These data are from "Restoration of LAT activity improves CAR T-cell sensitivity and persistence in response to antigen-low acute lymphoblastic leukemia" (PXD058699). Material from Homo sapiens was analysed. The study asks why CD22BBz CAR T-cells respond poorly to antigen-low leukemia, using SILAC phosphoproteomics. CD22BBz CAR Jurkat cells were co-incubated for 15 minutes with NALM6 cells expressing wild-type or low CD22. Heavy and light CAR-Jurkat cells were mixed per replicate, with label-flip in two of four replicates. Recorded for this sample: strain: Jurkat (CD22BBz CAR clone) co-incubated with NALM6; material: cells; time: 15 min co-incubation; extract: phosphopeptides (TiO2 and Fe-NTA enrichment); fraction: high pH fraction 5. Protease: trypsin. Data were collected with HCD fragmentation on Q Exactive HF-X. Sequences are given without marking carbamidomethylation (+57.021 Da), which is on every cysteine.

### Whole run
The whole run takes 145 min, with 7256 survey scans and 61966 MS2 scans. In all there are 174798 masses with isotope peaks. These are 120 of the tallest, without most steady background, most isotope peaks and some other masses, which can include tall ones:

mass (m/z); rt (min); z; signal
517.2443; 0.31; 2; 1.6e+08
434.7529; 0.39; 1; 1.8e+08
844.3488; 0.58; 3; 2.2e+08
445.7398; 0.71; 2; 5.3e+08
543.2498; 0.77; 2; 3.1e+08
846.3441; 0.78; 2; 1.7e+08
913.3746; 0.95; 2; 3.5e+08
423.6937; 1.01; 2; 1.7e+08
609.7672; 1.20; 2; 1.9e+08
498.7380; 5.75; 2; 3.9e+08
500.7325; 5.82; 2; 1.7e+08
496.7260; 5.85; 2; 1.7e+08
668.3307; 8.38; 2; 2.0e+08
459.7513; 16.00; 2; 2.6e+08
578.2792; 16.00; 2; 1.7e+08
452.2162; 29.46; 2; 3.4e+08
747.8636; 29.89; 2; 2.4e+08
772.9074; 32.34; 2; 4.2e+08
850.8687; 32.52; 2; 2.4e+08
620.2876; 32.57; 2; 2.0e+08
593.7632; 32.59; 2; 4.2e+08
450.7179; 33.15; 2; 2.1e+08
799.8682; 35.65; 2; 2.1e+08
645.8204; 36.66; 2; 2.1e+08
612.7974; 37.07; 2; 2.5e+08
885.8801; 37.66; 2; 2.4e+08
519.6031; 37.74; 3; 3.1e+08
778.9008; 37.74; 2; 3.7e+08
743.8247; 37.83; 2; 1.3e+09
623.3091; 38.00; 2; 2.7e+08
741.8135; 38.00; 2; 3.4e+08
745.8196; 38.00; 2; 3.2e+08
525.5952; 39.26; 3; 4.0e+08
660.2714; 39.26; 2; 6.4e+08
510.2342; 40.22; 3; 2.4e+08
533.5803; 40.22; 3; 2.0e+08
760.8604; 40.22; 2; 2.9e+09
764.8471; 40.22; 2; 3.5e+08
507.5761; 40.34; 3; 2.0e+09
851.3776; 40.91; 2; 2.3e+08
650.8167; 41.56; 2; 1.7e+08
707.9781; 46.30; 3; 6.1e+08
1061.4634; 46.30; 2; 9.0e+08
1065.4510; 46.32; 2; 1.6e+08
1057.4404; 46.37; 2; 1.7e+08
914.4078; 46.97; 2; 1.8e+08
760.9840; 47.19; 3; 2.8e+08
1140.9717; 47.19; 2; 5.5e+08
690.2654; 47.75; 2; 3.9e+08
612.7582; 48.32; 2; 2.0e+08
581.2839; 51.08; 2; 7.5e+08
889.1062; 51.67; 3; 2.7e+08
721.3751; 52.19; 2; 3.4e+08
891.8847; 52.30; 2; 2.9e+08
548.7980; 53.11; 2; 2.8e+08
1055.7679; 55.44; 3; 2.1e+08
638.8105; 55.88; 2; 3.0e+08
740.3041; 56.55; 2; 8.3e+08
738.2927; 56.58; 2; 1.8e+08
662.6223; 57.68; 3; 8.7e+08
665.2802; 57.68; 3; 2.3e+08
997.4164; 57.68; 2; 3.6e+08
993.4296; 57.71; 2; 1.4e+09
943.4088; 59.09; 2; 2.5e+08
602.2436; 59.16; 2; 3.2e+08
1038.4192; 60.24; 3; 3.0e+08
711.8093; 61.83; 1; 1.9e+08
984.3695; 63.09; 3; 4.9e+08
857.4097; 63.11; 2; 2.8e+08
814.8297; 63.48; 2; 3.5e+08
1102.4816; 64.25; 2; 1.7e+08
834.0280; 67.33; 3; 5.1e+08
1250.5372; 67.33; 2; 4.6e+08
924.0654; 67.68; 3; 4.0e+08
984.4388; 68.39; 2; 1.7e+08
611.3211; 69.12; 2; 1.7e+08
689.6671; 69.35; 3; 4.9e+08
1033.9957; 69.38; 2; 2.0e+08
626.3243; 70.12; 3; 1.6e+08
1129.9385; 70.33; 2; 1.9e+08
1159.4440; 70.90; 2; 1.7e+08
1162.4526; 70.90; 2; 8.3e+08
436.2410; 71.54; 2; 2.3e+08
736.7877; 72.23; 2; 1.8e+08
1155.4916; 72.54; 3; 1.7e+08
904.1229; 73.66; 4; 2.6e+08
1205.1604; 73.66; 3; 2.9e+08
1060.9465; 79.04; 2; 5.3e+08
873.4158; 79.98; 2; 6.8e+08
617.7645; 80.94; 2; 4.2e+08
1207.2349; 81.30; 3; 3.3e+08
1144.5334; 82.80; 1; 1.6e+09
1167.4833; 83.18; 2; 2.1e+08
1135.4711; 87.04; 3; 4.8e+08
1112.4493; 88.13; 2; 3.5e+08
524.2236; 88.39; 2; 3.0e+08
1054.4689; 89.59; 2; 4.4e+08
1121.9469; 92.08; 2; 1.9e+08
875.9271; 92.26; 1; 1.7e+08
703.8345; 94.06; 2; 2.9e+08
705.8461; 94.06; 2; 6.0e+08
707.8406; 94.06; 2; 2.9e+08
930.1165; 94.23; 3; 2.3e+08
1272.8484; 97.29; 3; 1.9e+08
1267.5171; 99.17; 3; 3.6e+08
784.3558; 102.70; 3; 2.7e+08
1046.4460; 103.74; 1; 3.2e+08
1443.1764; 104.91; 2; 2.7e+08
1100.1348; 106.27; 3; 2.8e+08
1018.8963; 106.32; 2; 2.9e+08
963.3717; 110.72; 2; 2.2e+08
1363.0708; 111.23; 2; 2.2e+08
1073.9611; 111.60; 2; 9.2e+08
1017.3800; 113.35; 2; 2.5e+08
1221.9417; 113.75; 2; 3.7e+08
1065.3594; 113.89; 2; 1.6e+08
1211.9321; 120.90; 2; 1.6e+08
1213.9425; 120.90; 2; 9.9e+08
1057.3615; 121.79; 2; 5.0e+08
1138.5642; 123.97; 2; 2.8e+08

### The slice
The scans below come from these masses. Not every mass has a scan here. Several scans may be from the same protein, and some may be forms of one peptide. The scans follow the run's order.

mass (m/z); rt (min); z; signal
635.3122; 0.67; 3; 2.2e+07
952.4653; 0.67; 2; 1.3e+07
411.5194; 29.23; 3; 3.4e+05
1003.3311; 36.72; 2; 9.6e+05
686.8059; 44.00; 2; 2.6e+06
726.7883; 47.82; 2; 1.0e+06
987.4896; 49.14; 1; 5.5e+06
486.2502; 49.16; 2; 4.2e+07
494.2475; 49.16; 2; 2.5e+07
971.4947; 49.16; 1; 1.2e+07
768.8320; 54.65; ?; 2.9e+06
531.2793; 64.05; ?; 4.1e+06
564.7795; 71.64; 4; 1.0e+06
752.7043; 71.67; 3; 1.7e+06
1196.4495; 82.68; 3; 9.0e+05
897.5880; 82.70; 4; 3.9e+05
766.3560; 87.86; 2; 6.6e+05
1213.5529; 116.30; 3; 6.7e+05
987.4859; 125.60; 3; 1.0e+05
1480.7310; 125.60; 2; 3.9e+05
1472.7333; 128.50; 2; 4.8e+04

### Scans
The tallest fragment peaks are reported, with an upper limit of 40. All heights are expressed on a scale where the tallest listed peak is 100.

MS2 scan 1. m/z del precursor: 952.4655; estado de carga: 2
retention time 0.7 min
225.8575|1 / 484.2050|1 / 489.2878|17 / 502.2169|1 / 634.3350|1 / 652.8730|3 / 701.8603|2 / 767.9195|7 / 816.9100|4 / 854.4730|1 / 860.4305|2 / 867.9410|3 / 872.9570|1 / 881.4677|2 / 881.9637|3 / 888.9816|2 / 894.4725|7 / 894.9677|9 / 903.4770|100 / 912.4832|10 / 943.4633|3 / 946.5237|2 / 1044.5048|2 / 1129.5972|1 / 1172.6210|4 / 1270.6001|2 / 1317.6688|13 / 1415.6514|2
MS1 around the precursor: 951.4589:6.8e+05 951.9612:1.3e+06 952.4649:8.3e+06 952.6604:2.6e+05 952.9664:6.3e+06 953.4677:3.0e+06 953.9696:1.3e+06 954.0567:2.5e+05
Proposed peptide: VGDTEK[Label:2H(4)]PEPER[Label:13C(6)]S[Phospho]PPNR[Label:13C(6)]
Posterior probability: 90%
Other possibilities: none
Protein: Splicing factor C9orf78 (C9orf78, Q9NZ63)
Assignments: 484.21 -> b5-H2O, 489.29 -> y4, 502.22 -> b5, 634.34 -> b6, 652.87 -> y11-H3PO4^2+, 701.86 -> y11^2+, 767.92 -> y13-H3PO4^2+, 816.91 -> y13^2+, 860.43 -> b8, 903.48 -> prec-H3PO4^2+, 943.46 -> prec-H2O^2+, 946.52 -> y8-H3PO4, 1044.50 -> y8, 1172.62 -> y10-H3PO4, 1270.60 -> y10, 1317.67 -> b12-H3PO4, 1415.65 -> b12

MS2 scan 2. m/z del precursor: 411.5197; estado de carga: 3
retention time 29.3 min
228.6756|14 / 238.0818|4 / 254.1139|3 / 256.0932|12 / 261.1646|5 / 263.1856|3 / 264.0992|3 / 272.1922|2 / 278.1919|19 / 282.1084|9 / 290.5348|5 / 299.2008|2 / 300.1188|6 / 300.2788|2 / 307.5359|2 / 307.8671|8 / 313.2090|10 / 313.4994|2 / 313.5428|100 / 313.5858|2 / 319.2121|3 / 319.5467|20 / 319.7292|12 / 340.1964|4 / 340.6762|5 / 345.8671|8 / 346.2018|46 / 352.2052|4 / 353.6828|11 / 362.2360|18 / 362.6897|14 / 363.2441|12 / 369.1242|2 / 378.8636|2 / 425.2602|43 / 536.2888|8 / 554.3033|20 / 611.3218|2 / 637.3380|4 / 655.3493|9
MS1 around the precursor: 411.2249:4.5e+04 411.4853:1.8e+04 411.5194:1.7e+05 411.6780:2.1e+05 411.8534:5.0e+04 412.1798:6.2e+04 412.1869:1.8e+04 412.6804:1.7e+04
Proposed peptide: S[Phospho]PSMLTGNSPR[Label:13C(6)]
Posterior probability: 55%
Other possibilities: SPS[Phospho]MLTGNSPR[Label:13C(6)] 10%
Protein: Spermatogenesis-associated serine-rich protein 1 (SPATS1, Q496A3), if the peptide is right
Assignments, assuming the first: 254.11 -> b3-H3PO4, 261.16 -> y2-NH3, 278.19 -> y2, 378.86 -> prec-H3PO4^3+, 536.29 -> y5, 637.34 -> y6

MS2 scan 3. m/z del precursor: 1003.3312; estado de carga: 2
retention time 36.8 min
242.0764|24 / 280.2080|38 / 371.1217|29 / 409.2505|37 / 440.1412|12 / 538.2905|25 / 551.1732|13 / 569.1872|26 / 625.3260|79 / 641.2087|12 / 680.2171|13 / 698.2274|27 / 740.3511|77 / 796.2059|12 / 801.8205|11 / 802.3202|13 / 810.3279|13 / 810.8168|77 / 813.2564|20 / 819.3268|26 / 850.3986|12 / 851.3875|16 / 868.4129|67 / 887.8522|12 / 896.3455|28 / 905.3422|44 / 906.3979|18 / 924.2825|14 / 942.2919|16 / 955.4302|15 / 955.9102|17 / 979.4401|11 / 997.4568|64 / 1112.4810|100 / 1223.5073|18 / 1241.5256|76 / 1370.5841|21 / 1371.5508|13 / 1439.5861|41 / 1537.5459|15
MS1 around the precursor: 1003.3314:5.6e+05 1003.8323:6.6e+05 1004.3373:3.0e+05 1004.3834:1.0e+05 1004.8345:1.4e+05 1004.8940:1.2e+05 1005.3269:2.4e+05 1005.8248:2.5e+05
Proposed peptide: GDS[Phospho]ES[Phospho]EEDEQDSEEVR[Label:13C(6)]
Posterior probability: 99%
Other possibilities: none
Protein: Splicing factor C9orf78 (C9orf78, Q9NZ63)
Assignments: 242.08 -> b3-H3PO4, 280.21 -> y2, 371.12 -> b4-H3PO4, 409.25 -> y3, 538.29 -> y4, 625.33 -> y5, 740.35 -> y6, 796.21 -> b7-H3PO4, 850.40 -> y7-H2O, 851.39 -> y7-NH3, 868.41 -> y7, 979.44 -> y8-H2O, 997.46 -> y8, 1112.48 -> y9, 1223.51 -> y10-H2O, 1241.53 -> y10, 1439.59 -> y12-H3PO4

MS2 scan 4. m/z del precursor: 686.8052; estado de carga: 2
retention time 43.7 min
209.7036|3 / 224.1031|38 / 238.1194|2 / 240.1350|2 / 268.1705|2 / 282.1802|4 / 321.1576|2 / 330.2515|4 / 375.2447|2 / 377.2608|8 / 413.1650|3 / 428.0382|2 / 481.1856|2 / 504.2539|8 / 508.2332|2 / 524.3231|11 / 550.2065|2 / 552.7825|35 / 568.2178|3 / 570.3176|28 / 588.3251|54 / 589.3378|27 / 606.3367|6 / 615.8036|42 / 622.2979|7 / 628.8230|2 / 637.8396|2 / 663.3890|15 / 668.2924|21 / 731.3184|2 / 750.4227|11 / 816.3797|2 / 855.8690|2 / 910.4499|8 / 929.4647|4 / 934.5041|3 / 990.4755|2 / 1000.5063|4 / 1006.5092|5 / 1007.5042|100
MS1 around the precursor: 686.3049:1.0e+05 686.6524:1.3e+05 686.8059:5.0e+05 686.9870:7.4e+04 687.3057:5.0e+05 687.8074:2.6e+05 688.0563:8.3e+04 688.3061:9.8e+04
Proposed peptide: TS[Phospho]PPCSPANLSR[Label:13C(6)]
Posterior probability: 80%
Other possibilities: T[Phospho]SPPCSPANLSR[Label:13C(6)] 20%
Protein: Choline-phosphate cytidylyltransferase A (PCYT1A, P49585)
Assignments, assuming the first: 268.17 -> y2, 504.25 -> y9^2+, 552.78 -> y10^2+, 663.39 -> y6, 750.42 -> y7, 910.45 -> y8, 990.48 -> y9-NH3, 1007.50 -> y9

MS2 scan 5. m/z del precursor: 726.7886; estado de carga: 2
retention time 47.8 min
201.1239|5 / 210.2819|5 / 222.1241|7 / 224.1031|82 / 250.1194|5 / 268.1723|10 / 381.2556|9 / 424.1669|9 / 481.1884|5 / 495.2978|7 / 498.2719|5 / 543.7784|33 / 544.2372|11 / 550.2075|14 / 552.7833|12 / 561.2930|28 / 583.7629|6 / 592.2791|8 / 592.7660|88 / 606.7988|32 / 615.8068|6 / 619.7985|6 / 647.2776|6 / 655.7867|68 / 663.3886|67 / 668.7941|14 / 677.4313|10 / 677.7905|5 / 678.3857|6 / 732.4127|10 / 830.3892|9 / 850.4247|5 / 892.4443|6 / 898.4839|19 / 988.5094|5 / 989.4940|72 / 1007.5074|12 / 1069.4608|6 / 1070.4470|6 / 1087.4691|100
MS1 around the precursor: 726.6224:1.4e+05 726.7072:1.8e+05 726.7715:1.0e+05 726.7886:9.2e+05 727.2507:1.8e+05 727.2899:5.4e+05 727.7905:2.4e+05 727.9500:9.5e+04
Proposed peptide: TS[Phospho]PPCS[Phospho]PANLSR[Label:13C(6)]
Posterior probability: 85%
Other possibilities: T[Phospho]SPPCS[Phospho]PANLSR[Label:13C(6)] 15%
Protein: Choline-phosphate cytidylyltransferase A (PCYT1A, P49585)
Assignments, assuming the first: 201.12 -> internal-LS, 268.17 -> y2, 381.26 -> y3, 495.30 -> y4, 543.78 -> y10-H3PO4^2+, 544.24 -> y9^2+, 583.76 -> y10-H2O^2+, 592.77 -> y10^2+, 663.39 -> y6, 732.41 -> y7-H3PO4, 830.39 -> y7, 892.44 -> y8-H3PO4, 989.49 -> y9-H3PO4, 1069.46 -> y9-H2O, 1070.45 -> y9-NH3, 1087.47 -> y9

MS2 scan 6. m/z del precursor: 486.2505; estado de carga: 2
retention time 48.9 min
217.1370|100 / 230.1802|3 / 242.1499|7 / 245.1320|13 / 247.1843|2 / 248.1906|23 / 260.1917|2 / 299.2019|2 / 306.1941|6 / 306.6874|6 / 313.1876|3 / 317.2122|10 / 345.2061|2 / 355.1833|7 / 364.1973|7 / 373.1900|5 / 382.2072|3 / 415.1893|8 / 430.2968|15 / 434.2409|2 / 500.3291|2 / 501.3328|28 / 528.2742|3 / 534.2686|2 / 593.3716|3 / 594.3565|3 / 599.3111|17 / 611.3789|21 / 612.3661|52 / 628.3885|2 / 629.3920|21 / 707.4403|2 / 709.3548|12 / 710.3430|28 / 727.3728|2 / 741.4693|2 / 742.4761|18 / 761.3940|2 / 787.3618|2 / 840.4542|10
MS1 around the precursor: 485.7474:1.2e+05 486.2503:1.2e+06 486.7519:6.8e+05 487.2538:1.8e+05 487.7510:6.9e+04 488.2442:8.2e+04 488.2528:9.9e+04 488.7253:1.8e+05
Proposed peptide: MLQAIS[Phospho]PK[Label:2H(4)]
Posterior probability: 90%
Other possibilities: MLQALS[Phospho]PK[Label:2H(4)] 10%
Protein: Choline-phosphate cytidylyltransferase A (PCYT1A, P49585) (or a close relative)
Assignments, assuming the first: 217.14 -> a2, 230.18 -> y2-H2O, 242.15 -> internal-LQ, 245.13 -> b2, 248.19 -> y2, 313.19 -> internal-LQA, 317.21 -> y3-H3PO4, 355.18 -> b3-H2O, 373.19 -> b3, 415.19 -> y3, 430.30 -> y4-H3PO4, 501.33 -> y5-H3PO4, 528.27 -> y4, 599.31 -> y5, 629.39 -> y6-H3PO4, 709.35 -> y6-H2O, 710.34 -> y6-NH3, 727.37 -> y6, 742.48 -> y7-H3PO4, 840.45 -> y7

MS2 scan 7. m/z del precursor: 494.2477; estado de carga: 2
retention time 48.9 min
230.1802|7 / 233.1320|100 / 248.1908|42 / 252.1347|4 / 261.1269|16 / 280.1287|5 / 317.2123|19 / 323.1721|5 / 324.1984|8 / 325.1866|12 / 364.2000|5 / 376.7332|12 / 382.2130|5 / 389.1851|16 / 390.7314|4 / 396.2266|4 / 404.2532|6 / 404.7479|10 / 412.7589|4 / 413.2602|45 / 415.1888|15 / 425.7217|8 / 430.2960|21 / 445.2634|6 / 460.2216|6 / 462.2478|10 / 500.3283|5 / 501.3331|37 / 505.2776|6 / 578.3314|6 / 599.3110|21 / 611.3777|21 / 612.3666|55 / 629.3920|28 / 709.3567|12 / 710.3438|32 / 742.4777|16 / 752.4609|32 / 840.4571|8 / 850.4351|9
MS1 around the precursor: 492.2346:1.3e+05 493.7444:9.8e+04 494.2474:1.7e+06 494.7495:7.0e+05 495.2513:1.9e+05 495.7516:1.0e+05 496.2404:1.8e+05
Compared with scan 6, the neutral mass is about 15.99 Da heavier. Recurring here: that scan's y2, y3, y5 and y7. Shifted by that mass: scan 6's b2 to 261.13, b3 to 389.19.
Proposed peptide: M[Oxidation]LQAIS[Phospho]PK[Label:2H(4)]
Posterior probability: 90%
Other possibilities: M[Oxidation]LQALS[Phospho]PK[Label:2H(4)] 10%
Protein: Choline-phosphate cytidylyltransferase A (PCYT1A, P49585) (or a close relative)
Assignments, assuming the first: 230.18 -> y2-H2O, 233.13 -> a2, 248.19 -> y2, 261.13 -> b2, 317.21 -> y3-H3PO4, 325.19 -> b3-CH4SO, 389.19 -> b3, 396.23 -> b4-CH4SO, 415.19 -> y3, 430.30 -> y4-H3PO4, 445.26 -> prec-H3PO4^2+, 460.22 -> b4, 462.25 -> prec-CH4SO^2+, 501.33 -> y5-H3PO4, 599.31 -> y5, 629.39 -> y6-H3PO4, 709.36 -> y6-H2O, 710.34 -> y6-NH3, 742.48 -> y7-H3PO4, 840.46 -> y7

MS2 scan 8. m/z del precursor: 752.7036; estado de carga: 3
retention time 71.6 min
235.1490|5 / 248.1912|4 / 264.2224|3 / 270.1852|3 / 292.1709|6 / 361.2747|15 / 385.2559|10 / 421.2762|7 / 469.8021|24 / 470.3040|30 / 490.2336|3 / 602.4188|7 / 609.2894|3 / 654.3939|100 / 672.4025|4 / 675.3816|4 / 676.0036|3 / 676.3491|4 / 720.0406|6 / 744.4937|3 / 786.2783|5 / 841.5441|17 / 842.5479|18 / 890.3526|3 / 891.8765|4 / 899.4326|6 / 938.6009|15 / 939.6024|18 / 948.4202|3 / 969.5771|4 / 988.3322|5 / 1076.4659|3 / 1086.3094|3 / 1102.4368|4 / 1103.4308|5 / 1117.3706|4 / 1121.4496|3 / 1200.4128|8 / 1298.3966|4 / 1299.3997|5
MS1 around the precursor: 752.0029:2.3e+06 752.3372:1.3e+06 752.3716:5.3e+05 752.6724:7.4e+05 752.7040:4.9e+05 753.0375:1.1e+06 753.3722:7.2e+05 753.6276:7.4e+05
Proposed peptide: K[Label:2H(4)]HEFMS[Phospho]DTNLSEHAAIPLK[Label:2H(4)]
Posterior probability: 50%
Other possibilities: K[Label:2H(4)]HEFMSDT[Phospho]NLSEHAAIPLK[Label:2H(4)] 25%; K[Label:2H(4)]HEFMSDTNLS[Phospho]EHAAIPLK[Label:2H(4)] 10%
Protein: Dedicator of cytokinesis protein 2 (DOCK2, Q92608)
Assignments, assuming the first: 264.22 -> y2, 270.19 -> b2, 361.27 -> y3, 720.04 -> prec-H3PO4^3+, 891.88 -> b15^2+, 899.43 -> b16-H3PO4^2+, 948.42 -> b16^2+

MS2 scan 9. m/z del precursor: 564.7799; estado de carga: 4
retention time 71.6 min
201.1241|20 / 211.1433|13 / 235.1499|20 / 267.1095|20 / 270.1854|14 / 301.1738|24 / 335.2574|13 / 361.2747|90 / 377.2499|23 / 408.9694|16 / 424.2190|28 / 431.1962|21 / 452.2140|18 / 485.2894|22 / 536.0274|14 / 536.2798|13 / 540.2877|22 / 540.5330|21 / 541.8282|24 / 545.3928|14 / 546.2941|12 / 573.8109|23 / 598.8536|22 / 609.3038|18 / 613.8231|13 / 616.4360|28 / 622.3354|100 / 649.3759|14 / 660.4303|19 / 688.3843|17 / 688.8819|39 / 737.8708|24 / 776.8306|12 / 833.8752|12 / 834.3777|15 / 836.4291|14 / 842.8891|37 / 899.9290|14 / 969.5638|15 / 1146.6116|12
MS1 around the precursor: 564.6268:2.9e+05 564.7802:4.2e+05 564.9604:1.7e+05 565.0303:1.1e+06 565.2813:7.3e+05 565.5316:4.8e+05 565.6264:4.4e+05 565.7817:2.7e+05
Proposed peptide: K[Label:2H(4)]HEFMS[Phospho]DTNLSEHAAIPLK[Label:2H(4)]
Posterior probability: 98%
Other possibilities: none
Protein: Dedicator of cytokinesis protein 2 (DOCK2, Q92608)
Assignments: 270.19 -> b2, 361.27 -> y3, 377.25 -> y7^2+, 431.20 -> b7-H3PO4^2+, 485.29 -> y9^2+, 540.29 -> prec-H3PO4^4+, 541.83 -> y10^2+, 545.39 -> y5, 546.29 -> b4, 598.85 -> y11^2+, 616.44 -> y6, 649.38 -> y12^2+, 842.89 -> b15-H3PO4^2+, 969.56 -> y9

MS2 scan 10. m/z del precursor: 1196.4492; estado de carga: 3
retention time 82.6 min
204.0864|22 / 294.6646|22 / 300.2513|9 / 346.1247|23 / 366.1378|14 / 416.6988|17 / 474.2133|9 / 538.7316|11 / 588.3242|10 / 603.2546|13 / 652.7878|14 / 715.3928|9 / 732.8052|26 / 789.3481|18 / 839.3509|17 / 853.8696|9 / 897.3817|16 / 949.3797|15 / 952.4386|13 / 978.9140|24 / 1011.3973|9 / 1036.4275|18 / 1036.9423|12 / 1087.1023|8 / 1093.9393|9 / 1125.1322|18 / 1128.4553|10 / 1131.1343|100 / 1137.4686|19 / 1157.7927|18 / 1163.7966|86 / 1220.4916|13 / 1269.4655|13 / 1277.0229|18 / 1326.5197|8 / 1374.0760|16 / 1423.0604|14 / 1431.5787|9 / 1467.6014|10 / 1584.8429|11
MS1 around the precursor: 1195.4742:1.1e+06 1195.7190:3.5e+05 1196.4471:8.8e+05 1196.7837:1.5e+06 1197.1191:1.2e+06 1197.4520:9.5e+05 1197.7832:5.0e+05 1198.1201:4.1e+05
Proposed peptide: TEDLADGHLS[Phospho]DS[Phospho]DDYSELCVEEDEDQRER
Posterior probability: 99%
Other possibilities: none
Protein: Zinc finger protein 839 (ZNF839, A8K0R7)
Assignments: 294.66 -> y4^2+, 346.12 -> b3, 416.70 -> y6^2+, 474.21 -> y7^2+, 538.73 -> y8^2+, 588.32 -> y4, 603.25 -> y9^2+, 652.79 -> y10^2+, 732.81 -> y11^2+, 789.35 -> y12^2+, 839.35 -> b8, 853.87 -> y13^2+, 897.38 -> y14^2+, 952.44 -> b9, 978.91 -> y15^2+, 1036.43 -> y16^2+, 1093.94 -> y17^2+, 1128.46 -> y18-H3PO4^2+, 1163.80 -> prec-H3PO4^3+, 1269.47 -> y20-H3PO4^2+, 1423.06 -> y23-H3PO4^2+

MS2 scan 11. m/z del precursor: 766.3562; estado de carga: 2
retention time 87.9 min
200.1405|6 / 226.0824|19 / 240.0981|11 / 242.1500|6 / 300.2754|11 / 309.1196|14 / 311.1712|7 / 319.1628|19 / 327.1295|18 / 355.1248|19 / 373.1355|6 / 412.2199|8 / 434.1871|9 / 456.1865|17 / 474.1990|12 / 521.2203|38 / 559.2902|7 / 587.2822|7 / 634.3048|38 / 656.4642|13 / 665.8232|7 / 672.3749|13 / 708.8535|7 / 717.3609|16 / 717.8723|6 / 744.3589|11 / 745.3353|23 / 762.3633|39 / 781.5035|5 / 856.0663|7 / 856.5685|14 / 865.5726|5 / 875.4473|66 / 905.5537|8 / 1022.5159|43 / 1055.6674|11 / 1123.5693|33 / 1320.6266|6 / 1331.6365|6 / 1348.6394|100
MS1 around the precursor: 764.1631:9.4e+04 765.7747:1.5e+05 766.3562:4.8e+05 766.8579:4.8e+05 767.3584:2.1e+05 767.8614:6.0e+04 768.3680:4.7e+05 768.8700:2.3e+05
Proposed peptide: LS[Phospho]QTFLQLSDGDK
Posterior probability: 99%
Other possibilities: none
Protein: Dedicator of cytokinesis protein 2 (DOCK2, Q92608)
Assignments: 242.15 -> internal-LQ, 311.17 -> b3-H3PO4, 319.16 -> y3, 412.22 -> b4-H3PO4, 434.19 -> y4, 521.22 -> y5, 559.29 -> b5-H3PO4, 634.30 -> y6, 672.37 -> b6-H3PO4, 717.36 -> prec-H3PO4^2+, 744.36 -> y7-H2O, 745.34 -> y7-NH3, 762.36 -> y7, 875.45 -> y8, 1022.52 -> y9, 1123.57 -> y10

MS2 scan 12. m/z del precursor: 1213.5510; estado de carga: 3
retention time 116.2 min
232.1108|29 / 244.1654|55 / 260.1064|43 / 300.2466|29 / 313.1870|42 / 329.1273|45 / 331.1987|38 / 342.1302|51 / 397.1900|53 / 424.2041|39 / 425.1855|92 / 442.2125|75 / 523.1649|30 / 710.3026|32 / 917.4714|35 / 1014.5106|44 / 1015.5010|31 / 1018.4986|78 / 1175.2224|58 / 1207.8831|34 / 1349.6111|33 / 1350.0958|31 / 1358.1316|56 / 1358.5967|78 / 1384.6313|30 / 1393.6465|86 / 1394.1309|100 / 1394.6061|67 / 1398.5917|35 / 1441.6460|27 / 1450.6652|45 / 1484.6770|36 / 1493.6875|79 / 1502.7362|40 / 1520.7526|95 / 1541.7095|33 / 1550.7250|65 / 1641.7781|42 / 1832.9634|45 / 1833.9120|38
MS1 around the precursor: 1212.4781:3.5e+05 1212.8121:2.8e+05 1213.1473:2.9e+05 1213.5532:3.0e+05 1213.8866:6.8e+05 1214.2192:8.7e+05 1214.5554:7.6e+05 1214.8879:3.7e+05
Proposed peptide: QMS[Phospho]IISLASMNSDCSTPSKPTSESFDLELASPK
Posterior probability: 85%
Other possibilities: none
Protein: Dedicator of cytokinesis protein 2 (DOCK2, Q92608)
Assignments: 232.11 -> a2, 244.17 -> y2, 260.11 -> b2, 313.19 -> y3-H2O, 329.13 -> b3-H3PO4, 331.20 -> y3, 442.21 -> b4-H3PO4, 523.16 -> b4-NH3, 1207.88 -> prec-NH3^3+, 1349.61 -> y25-NH3^2+, 1358.13 -> y25^2+, 1384.63 -> y26-H2O^2+, 1393.65 -> y26^2+, 1441.65 -> y27-NH3^2+, 1484.68 -> y28-H2O^2+, 1493.69 -> y28^2+, 1502.74 -> y14-H2O, 1520.75 -> y14, 1541.71 -> y29-NH3^2+, 1832.96 -> y17

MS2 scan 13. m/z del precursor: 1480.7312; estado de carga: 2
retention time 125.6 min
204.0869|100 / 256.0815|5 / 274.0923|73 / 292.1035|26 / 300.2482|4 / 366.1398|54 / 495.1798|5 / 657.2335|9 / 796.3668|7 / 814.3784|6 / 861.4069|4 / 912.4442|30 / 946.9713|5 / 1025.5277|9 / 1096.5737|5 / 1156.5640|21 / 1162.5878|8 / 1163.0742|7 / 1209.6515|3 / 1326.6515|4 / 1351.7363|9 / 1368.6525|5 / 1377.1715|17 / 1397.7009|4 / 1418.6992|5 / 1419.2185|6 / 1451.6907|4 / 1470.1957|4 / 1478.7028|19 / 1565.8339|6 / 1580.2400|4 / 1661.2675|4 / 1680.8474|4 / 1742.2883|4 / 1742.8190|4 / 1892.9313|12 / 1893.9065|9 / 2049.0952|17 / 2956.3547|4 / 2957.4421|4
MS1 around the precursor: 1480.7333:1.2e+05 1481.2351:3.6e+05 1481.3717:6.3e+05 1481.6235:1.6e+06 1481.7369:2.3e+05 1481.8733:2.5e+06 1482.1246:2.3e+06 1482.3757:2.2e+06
Proposed peptide: ASQS[Phospho]M[Oxidation]PTIPALALSVAGIPGLDEANTSPR
Posterior probability: 25%
Other possibilities: ASQSM[Oxidation]PT[Phospho]IPALALSVAGIPGLDEANTSPR 15%; ASQSM[Oxidation]PTIPALALS[Phospho]VAGIPGLDEANTSPR 5%; AS[Phospho]QSM[Oxidation]PTIPALALSVAGIPGLDEANTSPR 5%
Protein: Dedicator of cytokinesis protein 2 (DOCK2, Q92608), if the peptide is right
Assignments, assuming the first: 814.38 -> b8-H3PO4, 1156.56 -> y11, 1326.65 -> y13, 1397.70 -> y14, 2049.10 -> y21

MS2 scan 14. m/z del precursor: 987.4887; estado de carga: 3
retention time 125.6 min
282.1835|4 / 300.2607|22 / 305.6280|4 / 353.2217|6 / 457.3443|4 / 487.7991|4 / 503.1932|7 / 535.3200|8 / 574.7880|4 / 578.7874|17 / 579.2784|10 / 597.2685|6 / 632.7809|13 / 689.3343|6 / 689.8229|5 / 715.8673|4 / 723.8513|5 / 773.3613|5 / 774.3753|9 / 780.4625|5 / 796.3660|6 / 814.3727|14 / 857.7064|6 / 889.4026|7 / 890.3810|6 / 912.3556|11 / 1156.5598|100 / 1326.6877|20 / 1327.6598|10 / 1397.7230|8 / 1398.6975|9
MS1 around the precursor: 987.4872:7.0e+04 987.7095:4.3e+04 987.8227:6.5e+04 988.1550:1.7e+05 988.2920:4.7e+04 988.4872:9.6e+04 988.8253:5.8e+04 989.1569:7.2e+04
Proposed peptide: ASQS[Phospho]M[Oxidation]PTIPALALSVAGIPGLDEANTSPR
Posterior probability: 35%
Other possibilities: AS[Phospho]QSM[Oxidation]PTIPALALSVAGIPGLDEANTSPR 35%; ASQSM[Oxidation]PT[Phospho]IPALALSVAGIPGLDEANTSPR 15%
Protein: Dedicator of cytokinesis protein 2 (DOCK2, Q92608)
Assignments, assuming the first: 282.18 -> internal-IPA, 353.22 -> internal-PALA, 503.19 -> b5-H3PO4, 578.79 -> y11^2+, 774.38 -> y7, 814.37 -> b8-H3PO4, 889.40 -> y8, 912.36 -> b8, 1156.56 -> y11, 1397.72 -> y14

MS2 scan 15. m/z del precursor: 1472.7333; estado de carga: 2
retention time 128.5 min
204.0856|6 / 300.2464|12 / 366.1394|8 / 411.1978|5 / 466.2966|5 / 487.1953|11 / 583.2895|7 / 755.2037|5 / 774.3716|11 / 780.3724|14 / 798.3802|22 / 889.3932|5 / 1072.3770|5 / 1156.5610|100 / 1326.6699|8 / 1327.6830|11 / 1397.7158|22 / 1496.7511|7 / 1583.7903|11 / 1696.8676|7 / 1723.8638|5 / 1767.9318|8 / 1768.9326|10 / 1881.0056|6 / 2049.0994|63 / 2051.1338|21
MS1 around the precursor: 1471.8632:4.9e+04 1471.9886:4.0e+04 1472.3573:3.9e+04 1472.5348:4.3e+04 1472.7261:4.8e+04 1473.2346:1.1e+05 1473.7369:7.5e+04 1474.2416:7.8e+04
Proposed peptide: ASQS[Phospho]MPTIPALALSVAGIPGLDEANTSPR
Posterior probability: 45%
Other possibilities: AS[Phospho]QSMPTIPALALSVAGIPGLDEANTSPR 30%; ASQSMPT[Phospho]IPALALSVAGIPGLDEANTSPR 15%
Protein: Dedicator of cytokinesis protein 2 (DOCK2, Q92608)
Assignments, assuming the first: 487.20 -> b5-H3PO4, 774.37 -> y7, 798.38 -> b8-H3PO4, 889.39 -> y8, 1156.56 -> y11, 1326.67 -> y13, 1327.68 -> y13 13C, 1397.72 -> y14, 1496.75 -> y15, 1583.79 -> y16, 1696.87 -> y17, 1767.93 -> y18, 1768.93 -> y18 13C, 1881.01 -> y19, 2049.10 -> y21

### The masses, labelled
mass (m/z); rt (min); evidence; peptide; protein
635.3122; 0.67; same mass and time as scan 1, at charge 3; VGDTEK[Label:2H(4)]PEPER[Label:13C(6)]S[Phospho]PPNR[Label:13C(6)]; C9orf78
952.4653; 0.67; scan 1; VGDTEK[Label:2H(4)]PEPER[Label:13C(6)]S[Phospho]PPNR[Label:13C(6)]; C9orf78
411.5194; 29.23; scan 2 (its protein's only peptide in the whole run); S[Phospho]PSMLTGNSPR[Label:13C(6)] (uncertain); SPATS1, if the peptide is right (rests on one peptide)
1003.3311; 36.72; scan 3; GDS[Phospho]ES[Phospho]EEDEQDSEEVR[Label:13C(6)]; C9orf78
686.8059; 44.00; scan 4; TS[Phospho]PPCSPANLSR[Label:13C(6)] (site uncertain); PCYT1A
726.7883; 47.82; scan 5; TS[Phospho]PPCS[Phospho]PANLSR[Label:13C(6)] (site uncertain); PCYT1A
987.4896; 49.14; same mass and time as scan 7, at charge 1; M[Oxidation]LQAIS[Phospho]PK[Label:2H(4)]; PCYT1A (or a close relative)
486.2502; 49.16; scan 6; MLQAIS[Phospho]PK[Label:2H(4)]; PCYT1A (or a close relative)
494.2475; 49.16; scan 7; M[Oxidation]LQAIS[Phospho]PK[Label:2H(4)]; PCYT1A (or a close relative)
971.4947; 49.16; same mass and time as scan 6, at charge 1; MLQAIS[Phospho]PK[Label:2H(4)]; PCYT1A (or a close relative)
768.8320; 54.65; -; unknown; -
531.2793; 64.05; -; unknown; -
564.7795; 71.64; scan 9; K[Label:2H(4)]HEFMS[Phospho]DTNLSEHAAIPLK[Label:2H(4)]; DOCK2
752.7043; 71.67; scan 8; K[Label:2H(4)]HEFMS[Phospho]DTNLSEHAAIPLK[Label:2H(4)] (site uncertain); DOCK2
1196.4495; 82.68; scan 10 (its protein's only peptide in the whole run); TEDLADGHLS[Phospho]DS[Phospho]DDYSELCVEEDEDQRER; ZNF839 (rests on one peptide)
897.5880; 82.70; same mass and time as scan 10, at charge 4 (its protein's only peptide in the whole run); TEDLADGHLS[Phospho]DS[Phospho]DDYSELCVEEDEDQRER; ZNF839 (rests on one peptide)
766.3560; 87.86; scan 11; LS[Phospho]QTFLQLSDGDK; DOCK2
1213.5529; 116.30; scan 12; QMS[Phospho]IISLASMNSDCSTPSKPTSESFDLELASPK; DOCK2
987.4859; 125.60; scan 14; ASQS[Phospho]M[Oxidation]PTIPALALSVAGIPGLDEANTSPR (site uncertain); DOCK2
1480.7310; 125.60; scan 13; ASQS[Phospho]M[Oxidation]PTIPALALSVAGIPGLDEANTSPR (only a guess); DOCK2, if the peptide is right
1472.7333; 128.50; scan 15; ASQS[Phospho]MPTIPALALSVAGIPGLDEANTSPR (site uncertain); DOCK2

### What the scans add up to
- Scans 1 and 3: 2 peptides of Splicing factor C9orf78 (C9orf78, Q9NZ63). These scans cover residues 13-28 and 250-265 of its 289 residues.
- Scans 4, 5, 6 and 7: 2 peptides of Choline-phosphate cytidylyltransferase A (PCYT1A, P49585). These scans cover residues 310-317 and 342-353 of its 367 residues. 1 of the peptides could also come from a close relative.
- Scans 8, 9, 11, 12, 14 and 15: 4 peptides of Dedicator of cytokinesis protein 2 (DOCK2, Q92608). These scans cover residues 1642-1674, 1726-1744 and 1754-1795 of its 1830 residues. Scan 13 may belong here too.